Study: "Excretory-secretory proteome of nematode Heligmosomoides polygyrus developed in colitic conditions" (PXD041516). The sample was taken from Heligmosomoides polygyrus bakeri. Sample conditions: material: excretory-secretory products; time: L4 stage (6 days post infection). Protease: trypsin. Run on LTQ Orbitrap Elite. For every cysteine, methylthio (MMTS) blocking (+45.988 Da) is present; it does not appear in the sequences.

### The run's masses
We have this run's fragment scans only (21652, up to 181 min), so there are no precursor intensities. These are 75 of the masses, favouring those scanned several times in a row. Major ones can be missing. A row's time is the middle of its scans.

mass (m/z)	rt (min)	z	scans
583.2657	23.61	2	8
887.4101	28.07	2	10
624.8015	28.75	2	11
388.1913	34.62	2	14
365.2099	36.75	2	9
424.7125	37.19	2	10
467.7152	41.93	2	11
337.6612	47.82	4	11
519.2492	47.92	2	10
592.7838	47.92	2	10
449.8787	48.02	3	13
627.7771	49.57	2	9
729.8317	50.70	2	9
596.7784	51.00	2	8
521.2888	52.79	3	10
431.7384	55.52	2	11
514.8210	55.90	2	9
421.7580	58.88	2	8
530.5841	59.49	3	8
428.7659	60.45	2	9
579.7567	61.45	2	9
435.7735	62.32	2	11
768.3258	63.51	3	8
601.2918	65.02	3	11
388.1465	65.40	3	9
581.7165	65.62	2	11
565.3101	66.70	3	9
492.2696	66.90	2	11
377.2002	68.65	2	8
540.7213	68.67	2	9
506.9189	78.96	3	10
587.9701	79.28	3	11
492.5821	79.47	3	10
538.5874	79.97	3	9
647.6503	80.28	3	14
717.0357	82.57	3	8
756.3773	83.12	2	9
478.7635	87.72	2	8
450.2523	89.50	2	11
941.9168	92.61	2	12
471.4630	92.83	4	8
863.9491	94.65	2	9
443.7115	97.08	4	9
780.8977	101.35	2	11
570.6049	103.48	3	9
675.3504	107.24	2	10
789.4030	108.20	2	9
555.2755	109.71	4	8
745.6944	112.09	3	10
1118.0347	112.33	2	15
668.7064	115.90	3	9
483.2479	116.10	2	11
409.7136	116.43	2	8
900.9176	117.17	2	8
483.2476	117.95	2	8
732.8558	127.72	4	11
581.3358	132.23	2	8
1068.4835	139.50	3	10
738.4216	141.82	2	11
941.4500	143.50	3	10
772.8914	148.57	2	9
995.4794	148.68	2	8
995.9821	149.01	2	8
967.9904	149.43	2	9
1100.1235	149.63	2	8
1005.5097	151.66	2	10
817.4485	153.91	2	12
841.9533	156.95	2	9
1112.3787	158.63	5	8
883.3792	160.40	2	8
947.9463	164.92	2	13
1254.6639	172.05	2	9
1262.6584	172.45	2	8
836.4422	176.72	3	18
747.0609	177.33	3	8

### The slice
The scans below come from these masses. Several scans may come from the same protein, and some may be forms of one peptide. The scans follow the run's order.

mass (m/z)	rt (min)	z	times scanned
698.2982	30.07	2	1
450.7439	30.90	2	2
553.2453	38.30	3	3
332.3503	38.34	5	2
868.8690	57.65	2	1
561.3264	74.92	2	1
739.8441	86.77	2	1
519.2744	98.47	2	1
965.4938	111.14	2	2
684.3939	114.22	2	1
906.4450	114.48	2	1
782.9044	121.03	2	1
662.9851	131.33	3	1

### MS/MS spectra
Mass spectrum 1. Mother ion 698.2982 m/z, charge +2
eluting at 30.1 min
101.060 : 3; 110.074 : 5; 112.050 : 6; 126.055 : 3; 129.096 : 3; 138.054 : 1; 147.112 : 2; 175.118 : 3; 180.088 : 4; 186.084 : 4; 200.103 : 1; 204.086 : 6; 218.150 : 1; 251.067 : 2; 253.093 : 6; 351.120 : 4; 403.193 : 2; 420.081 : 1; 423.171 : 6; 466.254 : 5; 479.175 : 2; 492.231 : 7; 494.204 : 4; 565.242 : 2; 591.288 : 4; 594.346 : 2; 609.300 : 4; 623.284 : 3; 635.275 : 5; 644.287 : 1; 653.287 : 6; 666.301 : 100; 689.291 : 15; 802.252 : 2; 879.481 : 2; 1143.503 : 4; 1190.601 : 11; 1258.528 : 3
Leading candidate: HDCDDGIKPGHR (95%)
From: Transthyretin-like family protein (HPBE_LOCUS14155, A0A3P8DR89)
Interpreted peaks: 110.074: imm. H, 175.118: y1, 253.093: b2, 466.254: y4, 594.346: y5, 689.291: precursor-H2O++, 802.252: b7, 879.481: y8, 1143.503: y10, 1258.528: y11

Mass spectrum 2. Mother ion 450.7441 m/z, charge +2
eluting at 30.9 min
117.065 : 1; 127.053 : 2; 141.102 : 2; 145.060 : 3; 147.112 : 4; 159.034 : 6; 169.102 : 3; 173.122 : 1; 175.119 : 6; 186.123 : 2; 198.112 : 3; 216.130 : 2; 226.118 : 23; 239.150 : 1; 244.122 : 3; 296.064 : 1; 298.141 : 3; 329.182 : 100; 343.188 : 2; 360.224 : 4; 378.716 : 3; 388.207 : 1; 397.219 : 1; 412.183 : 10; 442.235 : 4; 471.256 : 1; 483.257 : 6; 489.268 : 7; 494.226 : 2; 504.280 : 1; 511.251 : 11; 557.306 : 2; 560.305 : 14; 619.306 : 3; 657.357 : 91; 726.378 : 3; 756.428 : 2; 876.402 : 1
Leading candidate: GSVPAENVK (99%)
From: Transthyretin-like family protein (HPBE_LOCUS4537, A0A183FDZ7)
Interpreted peaks: 117.065: a2, 145.060: b2, 147.112: y1, 226.118: b3-H2O, 298.141: internal PAE, 329.182: y6++, 360.224: y3, 378.716: y7++, 412.183: internal PAEN, 442.235: precursor-NH3++, 471.256: y4-H2O, 489.268: y4, 511.251: internal PAENV, 560.305: y5, 657.357: y6, 756.428: y7

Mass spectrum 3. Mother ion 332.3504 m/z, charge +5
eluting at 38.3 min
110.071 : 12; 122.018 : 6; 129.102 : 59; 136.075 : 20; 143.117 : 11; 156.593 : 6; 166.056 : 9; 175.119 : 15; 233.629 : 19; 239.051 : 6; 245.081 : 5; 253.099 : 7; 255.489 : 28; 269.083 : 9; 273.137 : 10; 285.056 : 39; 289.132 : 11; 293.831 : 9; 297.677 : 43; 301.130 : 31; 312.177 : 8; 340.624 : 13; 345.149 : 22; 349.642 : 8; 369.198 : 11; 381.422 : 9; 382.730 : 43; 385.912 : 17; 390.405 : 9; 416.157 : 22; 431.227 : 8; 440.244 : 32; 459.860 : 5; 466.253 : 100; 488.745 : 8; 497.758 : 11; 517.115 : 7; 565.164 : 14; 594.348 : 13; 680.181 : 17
Against scan 1, this peptide measures about 262.13 Da heavier. Shared peaks include that scan's y1, y4 and y5.
Leading candidate: VYHDCDDGIKPGHR (99%)
From: Transthyretin-like family protein (HPBE_LOCUS14155, A0A3P8DR89)
Interpreted peaks: 110.071: imm. H, 136.075: imm. Y, 156.593: y2++, 175.119: y1, 233.629: y4++, 255.489: y7+++, 293.831: y8+++, 297.677: y5++, 301.130: internal YH, 312.177: y2, 369.198: y3, 382.730: y7++, 416.157: internal YHD, 440.244: y8++, 466.253: y4, 497.758: y9++, 517.115: internal HDCD, 594.348: y5

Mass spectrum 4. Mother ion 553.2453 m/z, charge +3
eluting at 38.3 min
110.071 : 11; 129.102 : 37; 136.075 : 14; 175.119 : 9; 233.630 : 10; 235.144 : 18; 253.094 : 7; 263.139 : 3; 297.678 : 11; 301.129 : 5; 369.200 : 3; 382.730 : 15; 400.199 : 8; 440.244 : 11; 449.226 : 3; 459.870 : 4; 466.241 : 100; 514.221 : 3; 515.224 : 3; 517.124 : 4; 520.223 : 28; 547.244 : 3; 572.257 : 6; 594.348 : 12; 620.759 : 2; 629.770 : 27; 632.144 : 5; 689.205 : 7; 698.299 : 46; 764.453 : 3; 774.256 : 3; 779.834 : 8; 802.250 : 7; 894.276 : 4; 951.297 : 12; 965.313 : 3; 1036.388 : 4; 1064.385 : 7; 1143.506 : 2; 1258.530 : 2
Same neutral mass as scan 3, in a different charge state and at about the same time. Shared peaks include that scan's y1, y3, y4++, y5, y5++, y7++ and y8++.
Leading candidate: VYHDCDDGIKPGHR (99%)
From: Transthyretin-like family protein (HPBE_LOCUS14155, A0A3P8DR89)
Interpreted peaks: 110.071: imm. H, 136.075: imm. Y, 175.119: y1, 233.630: y4++, 235.144: a2, 253.094: internal HD, 263.139: b2, 297.678: y5++, 301.129: internal YH, 369.200: y3, 382.730: y7++, 400.199: b3, 440.244: y8++, 449.226: y4-NH3, 515.224: b4, 520.223: y13+++, 547.244: precursor-H2O+++, 572.257: y10++, 594.348: y5, 620.759: y11-H2O++, 629.770: y11++, 698.299: y12++, 764.453: y7, 779.834: y13++, 894.276: b7, 951.297: b8, 1036.388: a9, 1064.385: b9, 1143.506: y10, 1258.530: y11

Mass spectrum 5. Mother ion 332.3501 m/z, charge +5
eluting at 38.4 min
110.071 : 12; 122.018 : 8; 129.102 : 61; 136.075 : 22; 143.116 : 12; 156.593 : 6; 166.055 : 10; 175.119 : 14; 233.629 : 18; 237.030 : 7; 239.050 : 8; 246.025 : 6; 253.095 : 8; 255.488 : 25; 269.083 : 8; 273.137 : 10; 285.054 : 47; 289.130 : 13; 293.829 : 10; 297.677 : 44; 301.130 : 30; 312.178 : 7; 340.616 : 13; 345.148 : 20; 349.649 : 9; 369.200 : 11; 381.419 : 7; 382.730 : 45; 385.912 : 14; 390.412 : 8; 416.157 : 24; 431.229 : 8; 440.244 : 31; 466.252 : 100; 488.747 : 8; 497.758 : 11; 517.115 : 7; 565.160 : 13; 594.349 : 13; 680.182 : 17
The same neutral mass as scan 4, at another charge and at about the same time. Recurring here: scan 4's y1, y3, y4++, y5, y5++, y7++ and y8++.
Leading candidate: VYHDCDDGIKPGHR (99%)
From: Transthyretin-like family protein (HPBE_LOCUS14155, A0A3P8DR89)
Interpreted peaks: 110.071: imm. H, 136.075: imm. Y, 156.593: y2++, 175.119: y1, 233.629: y4++, 253.095: internal HD, 255.488: y7+++, 273.137: internal YH-CO, 293.829: y8+++, 297.677: y5++, 301.130: internal YH, 312.178: y2, 369.200: y3, 382.730: y7++, 416.157: internal YHD, 440.244: y8++, 466.252: y4, 488.747: y9-H2O++, 497.758: y9++, 517.115: internal HDCD, 594.349: y5

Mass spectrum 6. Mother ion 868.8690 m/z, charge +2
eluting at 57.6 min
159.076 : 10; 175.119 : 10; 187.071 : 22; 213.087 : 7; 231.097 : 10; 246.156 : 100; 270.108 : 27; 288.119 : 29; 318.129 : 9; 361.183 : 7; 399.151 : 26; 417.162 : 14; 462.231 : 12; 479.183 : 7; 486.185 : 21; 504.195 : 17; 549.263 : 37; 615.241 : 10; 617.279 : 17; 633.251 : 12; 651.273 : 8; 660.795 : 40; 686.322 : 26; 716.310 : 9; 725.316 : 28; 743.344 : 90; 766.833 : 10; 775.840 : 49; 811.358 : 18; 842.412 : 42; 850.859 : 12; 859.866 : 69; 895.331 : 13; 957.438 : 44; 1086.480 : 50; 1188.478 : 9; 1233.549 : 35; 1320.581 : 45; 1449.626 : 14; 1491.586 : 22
Leading candidate: DATESFEDVGHSTDAR (99%)
From: Cytochrome b5 (HPBE_LOCUS849, A0A183F3V6)
Interpreted peaks: 159.076: a2, 175.119: y1, 187.071: b2, 213.087: internal TE-H2O, 231.097: internal TE, 246.156: y2, 270.108: b3-H2O, 288.119: b3, 318.129: internal TES, 361.183: y3, 399.151: b4-H2O, 417.162: b4, 462.231: y4, 486.185: b5-H2O, 504.195: b5, 549.263: y5, 617.279: y11++, 633.251: b6-H2O, 660.795: y12++, 686.322: y6, 716.310: y13-H2O++, 725.316: y13++, 743.344: y7, 766.833: y14-H2O++, 775.840: y14++, 811.358: y15++, 842.412: y8, 859.866: precursor-H2O++, 895.331: b8, 957.438: y9, 1086.480: y10, 1188.478: b11, 1233.549: y11, 1320.581: y12, 1449.626: y13, 1491.586: b14

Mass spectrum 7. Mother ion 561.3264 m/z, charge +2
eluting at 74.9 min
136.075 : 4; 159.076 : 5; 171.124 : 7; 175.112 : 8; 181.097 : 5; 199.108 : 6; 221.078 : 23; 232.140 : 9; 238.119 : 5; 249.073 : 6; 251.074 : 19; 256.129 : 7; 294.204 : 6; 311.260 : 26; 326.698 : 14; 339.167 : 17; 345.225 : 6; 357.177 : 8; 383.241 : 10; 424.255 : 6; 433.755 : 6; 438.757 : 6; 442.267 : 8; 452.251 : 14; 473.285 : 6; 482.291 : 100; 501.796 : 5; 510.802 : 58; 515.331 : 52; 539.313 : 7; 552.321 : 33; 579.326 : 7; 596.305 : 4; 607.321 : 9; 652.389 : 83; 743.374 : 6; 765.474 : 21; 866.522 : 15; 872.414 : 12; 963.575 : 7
Leading candidate: TGPTLHGLIGR (99%)
From: Cytochrome c domain-containing protein (HPBE_LOCUS26287, A0A183GUB8)
Interpreted peaks: 159.076: b2, 181.097: internal PT-H2O, 199.108: internal PT, 232.140: y2, 238.119: b3-H2O, 256.129: b3, 326.698: y6++, 339.167: b4-H2O, 345.225: y3, 357.177: b4, 383.241: y7++, 452.251: b5-H2O, 473.285: y9-H2O++, 482.291: y9++, 501.796: y10-H2O++, 510.802: y10++, 515.331: y5, 552.321: precursor-H2O++, 579.326: a6, 607.321: b6, 652.389: y6, 765.474: y7, 866.522: y8, 963.575: y9

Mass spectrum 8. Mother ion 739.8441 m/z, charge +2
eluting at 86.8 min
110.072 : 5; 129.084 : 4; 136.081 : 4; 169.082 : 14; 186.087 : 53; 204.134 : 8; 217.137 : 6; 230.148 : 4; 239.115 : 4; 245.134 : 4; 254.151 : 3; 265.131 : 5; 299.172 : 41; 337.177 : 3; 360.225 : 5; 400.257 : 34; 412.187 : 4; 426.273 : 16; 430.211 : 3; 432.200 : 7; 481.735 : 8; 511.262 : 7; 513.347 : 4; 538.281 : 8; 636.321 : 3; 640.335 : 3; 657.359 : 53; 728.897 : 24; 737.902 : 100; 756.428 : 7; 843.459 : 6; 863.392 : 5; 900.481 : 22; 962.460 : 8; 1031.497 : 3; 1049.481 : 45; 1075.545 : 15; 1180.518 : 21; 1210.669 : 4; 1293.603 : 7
Compared with scan 2, this peptide measures about 578.20 Da heavier. Recurring here: scan 2's y3, y6 and y7.
Leading candidate: GQLMCGSVPAENVK (99%)
From: Transthyretin-like family protein (HPBE_LOCUS4537, A0A183FDZ7)
Interpreted peaks: 186.087: b2, 217.137: internal LM-CO, 245.134: internal LM, 299.172: b3, 360.225: y3, 412.187: internal PAEN, 430.211: b4, 640.335: y6-NH3, 657.359: y6, 756.428: y7, 843.459: y8, 900.481: y9, 1049.481: y10, 1180.518: y11, 1293.603: y12

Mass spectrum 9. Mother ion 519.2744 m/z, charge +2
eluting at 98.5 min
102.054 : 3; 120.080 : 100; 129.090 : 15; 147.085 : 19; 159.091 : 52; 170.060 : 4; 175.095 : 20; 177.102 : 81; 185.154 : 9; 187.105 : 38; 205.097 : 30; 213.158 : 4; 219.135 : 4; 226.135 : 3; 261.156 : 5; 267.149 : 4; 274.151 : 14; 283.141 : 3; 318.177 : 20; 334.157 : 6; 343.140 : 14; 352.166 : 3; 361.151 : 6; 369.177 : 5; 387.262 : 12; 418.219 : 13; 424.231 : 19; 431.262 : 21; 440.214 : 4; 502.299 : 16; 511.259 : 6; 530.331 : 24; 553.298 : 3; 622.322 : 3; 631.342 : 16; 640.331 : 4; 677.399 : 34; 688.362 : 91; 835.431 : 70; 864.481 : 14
Leading candidate: SSWFVIGNK (90%)
From: Cytochrome b5 (HPBE_LOCUS849, A0A183F3V6)
Interpreted peaks: 120.080: imm. F, 159.091: imm. W, 261.156: y2, 318.177: y3, 343.140: b3-H2O, 361.151: b3, 431.262: y4, 530.331: y5, 677.399: y6

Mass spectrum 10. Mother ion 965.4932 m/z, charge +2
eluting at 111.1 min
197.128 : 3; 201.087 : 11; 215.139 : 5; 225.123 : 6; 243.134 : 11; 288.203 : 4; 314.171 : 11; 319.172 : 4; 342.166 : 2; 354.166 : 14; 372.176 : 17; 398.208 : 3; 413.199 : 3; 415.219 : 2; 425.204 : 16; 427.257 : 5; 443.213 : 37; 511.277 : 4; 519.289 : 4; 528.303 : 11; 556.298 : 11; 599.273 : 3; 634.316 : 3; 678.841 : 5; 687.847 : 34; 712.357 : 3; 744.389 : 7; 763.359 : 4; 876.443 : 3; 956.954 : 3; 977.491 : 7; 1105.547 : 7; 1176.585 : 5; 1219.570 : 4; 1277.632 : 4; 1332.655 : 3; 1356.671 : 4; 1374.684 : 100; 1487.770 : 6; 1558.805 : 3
Leading candidate: ELEALPTAQTLEDTVGSR (99%)
From: CUB domain-containing protein (HPBE_LOCUS11912, A0A3P8CQC2)
Interpreted peaks: 201.087: internal EA, 215.139: a2, 225.123: b2-H2O, 243.134: b2, 314.171: internal LEA, 319.172: y3, 354.166: b3-H2O, 372.176: b3, 415.219: a4, 425.204: b4-H2O, 427.257: internal LEAL, 443.213: b4, 519.289: y5, 528.303: a5, 556.298: b5, 634.316: y6, 678.841: y13-H2O++, 687.847: y13++, 744.389: y14++, 763.359: y7, 876.443: y8, 977.491: y9, 1105.547: y10, 1176.585: y11, 1277.632: y12, 1356.671: y13-H2O, 1374.684: y13, 1487.770: y14, 1558.805: y15

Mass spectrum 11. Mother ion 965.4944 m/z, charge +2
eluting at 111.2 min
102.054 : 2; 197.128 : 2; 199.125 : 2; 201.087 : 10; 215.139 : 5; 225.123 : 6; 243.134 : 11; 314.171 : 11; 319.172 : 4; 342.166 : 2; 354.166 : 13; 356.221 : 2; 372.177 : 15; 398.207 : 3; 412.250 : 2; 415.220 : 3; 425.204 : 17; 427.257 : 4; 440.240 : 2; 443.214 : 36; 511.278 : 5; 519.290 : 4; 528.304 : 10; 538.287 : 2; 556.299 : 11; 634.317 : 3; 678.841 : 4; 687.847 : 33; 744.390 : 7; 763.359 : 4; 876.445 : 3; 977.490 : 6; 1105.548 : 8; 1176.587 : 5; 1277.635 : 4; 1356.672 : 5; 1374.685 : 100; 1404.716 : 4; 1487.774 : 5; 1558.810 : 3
Same precursor as scan 10 and at about the same time. The peaks in common include scan 10's y10, y11, y12, y13, y13++, y14, y14++ and y15.
Leading candidate: ELEALPTAQTLEDTVGSR (99%)
From: CUB domain-containing protein (HPBE_LOCUS11912, A0A3P8CQC2)
Interpreted peaks: 102.054: a1, 201.087: internal EA, 215.139: a2, 225.123: b2-H2O, 243.134: b2, 314.171: internal LEA, 319.172: y3, 354.166: b3-H2O, 372.177: b3, 398.207: internal PTAQ, 415.220: a4, 425.204: b4-H2O, 427.257: internal LEAL, 443.214: b4, 519.290: y5, 528.304: a5, 538.287: b5-H2O, 556.299: b5, 634.317: y6, 678.841: y13-H2O++, 687.847: y13++, 744.390: y14++, 763.359: y7, 876.445: y8, 977.490: y9, 1105.548: y10, 1176.587: y11, 1277.635: y12, 1356.672: y13-H2O, 1374.685: y13, 1487.774: y14, 1558.810: y15

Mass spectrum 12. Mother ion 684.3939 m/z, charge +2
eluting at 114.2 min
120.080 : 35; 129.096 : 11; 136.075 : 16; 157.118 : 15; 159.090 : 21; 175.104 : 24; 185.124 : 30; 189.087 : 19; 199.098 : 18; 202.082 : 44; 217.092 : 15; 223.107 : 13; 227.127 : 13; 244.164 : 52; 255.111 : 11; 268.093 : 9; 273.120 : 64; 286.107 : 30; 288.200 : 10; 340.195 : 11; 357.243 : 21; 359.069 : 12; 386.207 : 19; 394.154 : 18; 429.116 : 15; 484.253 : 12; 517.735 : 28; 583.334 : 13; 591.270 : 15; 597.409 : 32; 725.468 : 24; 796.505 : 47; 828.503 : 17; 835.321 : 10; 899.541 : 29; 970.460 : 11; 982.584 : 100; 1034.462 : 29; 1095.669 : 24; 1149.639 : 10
Leading candidate: NSAIWAQPLVLR (99%)
From: PID domain-containing protein (HPBE_LOCUS533, A0A183F2Z3)
Interpreted peaks: 159.090: imm. W, 202.082: b2, 255.111: b3-H2O, 273.120: b3, 288.200: y2, 386.207: b4, 597.409: y5, 725.468: y6, 796.505: y7, 982.584: y8, 1095.669: y9

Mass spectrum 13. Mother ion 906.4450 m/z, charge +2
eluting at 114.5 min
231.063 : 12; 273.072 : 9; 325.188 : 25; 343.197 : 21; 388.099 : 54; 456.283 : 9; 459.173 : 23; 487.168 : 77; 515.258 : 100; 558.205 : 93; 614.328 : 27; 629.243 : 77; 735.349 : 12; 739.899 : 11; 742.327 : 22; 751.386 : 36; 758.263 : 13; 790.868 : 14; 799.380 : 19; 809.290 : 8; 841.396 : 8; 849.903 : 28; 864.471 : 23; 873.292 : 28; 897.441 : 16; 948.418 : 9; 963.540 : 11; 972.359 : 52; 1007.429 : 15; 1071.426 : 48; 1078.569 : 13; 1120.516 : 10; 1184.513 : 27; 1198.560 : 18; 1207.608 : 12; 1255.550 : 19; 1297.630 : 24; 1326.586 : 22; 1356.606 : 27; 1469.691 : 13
Leading candidate: ITQLCEDVLHVPNER (99%)
From: Helicase ATP-binding domain-containing protein (HPBE_LOCUS13690, A0A183FYG8)
Interpreted peaks: 325.188: b3-H2O, 343.197: b3, 456.283: b4, 515.258: y4, 614.328: y5, 735.349: y12++, 751.386: y6, 790.868: y13-NH3++, 799.380: y13++, 841.396: y14-NH3++, 849.903: y14++, 864.471: y7, 897.441: precursor-H2O++, 948.418: b8, 963.540: y8, 1078.569: y9, 1198.560: b10, 1207.608: y10, 1297.630: b11, 1356.606: y11, 1469.691: y12

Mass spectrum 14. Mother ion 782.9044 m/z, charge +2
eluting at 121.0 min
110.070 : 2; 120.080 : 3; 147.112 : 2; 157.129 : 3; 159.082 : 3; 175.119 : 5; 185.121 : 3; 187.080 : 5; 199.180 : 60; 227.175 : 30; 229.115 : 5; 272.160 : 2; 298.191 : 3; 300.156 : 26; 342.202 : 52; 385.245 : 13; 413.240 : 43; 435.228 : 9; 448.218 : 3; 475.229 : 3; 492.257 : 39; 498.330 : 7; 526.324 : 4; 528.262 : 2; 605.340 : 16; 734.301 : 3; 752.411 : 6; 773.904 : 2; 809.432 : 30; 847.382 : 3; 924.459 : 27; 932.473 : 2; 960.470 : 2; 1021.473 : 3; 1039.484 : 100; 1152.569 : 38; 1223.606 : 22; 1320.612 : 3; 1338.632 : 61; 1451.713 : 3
Leading candidate: LLDAIDDGFIGPYR (99%)
From: CA domain-containing protein (HPBE_LOCUS15317, A0A183G229)
Interpreted peaks: 120.080: imm. F, 175.119: y1, 199.180: a2, 227.175: b2, 300.156: internal LDA, 342.202: b3, 385.245: a4, 413.240: b4, 475.229: y4-NH3, 492.257: y4, 498.330: a5, 526.324: b5, 605.340: y5, 752.411: y6, 773.904: precursor-H2O++, 809.432: y7, 924.459: y8, 932.473: a9, 960.470: b9, 1021.473: y9-H2O, 1039.484: y9, 1152.569: y10, 1223.606: y11, 1320.612: y12-H2O, 1338.632: y12, 1451.713: y13

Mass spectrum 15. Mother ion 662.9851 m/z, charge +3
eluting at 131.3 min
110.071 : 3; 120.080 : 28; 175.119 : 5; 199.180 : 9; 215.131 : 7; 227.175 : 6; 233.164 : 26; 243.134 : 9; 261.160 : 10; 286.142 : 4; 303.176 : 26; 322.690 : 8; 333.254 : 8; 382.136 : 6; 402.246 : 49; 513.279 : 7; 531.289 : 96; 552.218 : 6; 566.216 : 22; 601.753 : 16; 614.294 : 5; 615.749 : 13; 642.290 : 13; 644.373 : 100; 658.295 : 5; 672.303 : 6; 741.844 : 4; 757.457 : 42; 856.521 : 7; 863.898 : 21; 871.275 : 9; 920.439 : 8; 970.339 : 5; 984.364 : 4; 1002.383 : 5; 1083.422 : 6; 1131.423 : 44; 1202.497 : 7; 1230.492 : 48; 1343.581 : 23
Leading candidate: FLDEHPGGCEVLLEVAGR (99%)
From: Cytochrome b5 (HPBE_LOCUS849, A0A183F3V6)
Interpreted peaks: 110.071: imm. H, 120.080: imm. F, 175.119: y1, 199.180: internal LL-CO, 227.175: internal LL, 233.164: a2, 243.134: internal LE, 261.160: b2, 303.176: y3, 322.690: y6++, 382.136: internal DEH, 402.246: y4, 513.279: y5-H2O, 531.289: y5, 566.216: b10++, 614.294: a5, 615.749: b11++, 642.290: b5, 644.373: y6, 757.457: y7, 856.521: y8, 863.898: y16++, 920.439: y17++, 984.364: b9-H2O, 1002.383: b9, 1131.423: b10, 1202.497: a11, 1230.492: b11, 1343.581: b12

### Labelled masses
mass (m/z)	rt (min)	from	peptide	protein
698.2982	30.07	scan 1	HDCDDGIKPGHR	Transthyretin-like family protein (A0A3P8DR89)
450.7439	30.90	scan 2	GSVPAENVK	Transthyretin-like family protein (A0A183FDZ7)
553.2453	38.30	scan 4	VYHDCDDGIKPGHR	Transthyretin-like family protein (A0A3P8DR89)
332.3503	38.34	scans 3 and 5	VYHDCDDGIKPGHR	Transthyretin-like family protein (A0A3P8DR89)
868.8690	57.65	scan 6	DATESFEDVGHSTDAR	Cytochrome b5 (A0A183F3V6)
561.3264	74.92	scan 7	TGPTLHGLIGR	Cytochrome c domain-containing protein (A0A183GUB8)
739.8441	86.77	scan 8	GQLMCGSVPAENVK	Transthyretin-like family protein (A0A183FDZ7)
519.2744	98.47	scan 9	SSWFVIGNK	Cytochrome b5 (A0A183F3V6)
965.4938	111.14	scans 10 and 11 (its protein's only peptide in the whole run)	ELEALPTAQTLEDTVGSR	CUB domain-containing protein (A0A3P8CQC2) (rests on one peptide)
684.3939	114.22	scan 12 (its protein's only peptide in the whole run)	NSAIWAQPLVLR	PID domain-containing protein (A0A183F2Z3) (rests on one peptide)
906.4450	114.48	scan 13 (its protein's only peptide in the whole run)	ITQLCEDVLHVPNER	Helicase ATP-binding domain-containing protein (A0A183FYG8) (rests on one peptide)
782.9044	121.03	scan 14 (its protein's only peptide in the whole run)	LLDAIDDGFIGPYR	CA domain-containing protein (A0A183G229) (rests on one peptide)
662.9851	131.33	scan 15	FLDEHPGGCEVLLEVAGR	Cytochrome b5 (A0A183F3V6)

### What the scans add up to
- Scans 1, 3, 4 and 5: 2 peptides of Transthyretin-like family protein (HPBE_LOCUS14155, A0A3P8DR89). These scans cover residues 84-97 of its 148 residues.
- Scans 2 and 8: 2 peptides of Transthyretin-like family protein (HPBE_LOCUS4537, A0A183FDZ7). These scans cover residues 32-45 of its 153 residues.
- Scans 6, 9 and 15: 3 peptides of Cytochrome b5 (HPBE_LOCUS849, A0A183F3V6). These scans cover residues 28-36 and 43-76 of its 126 residues.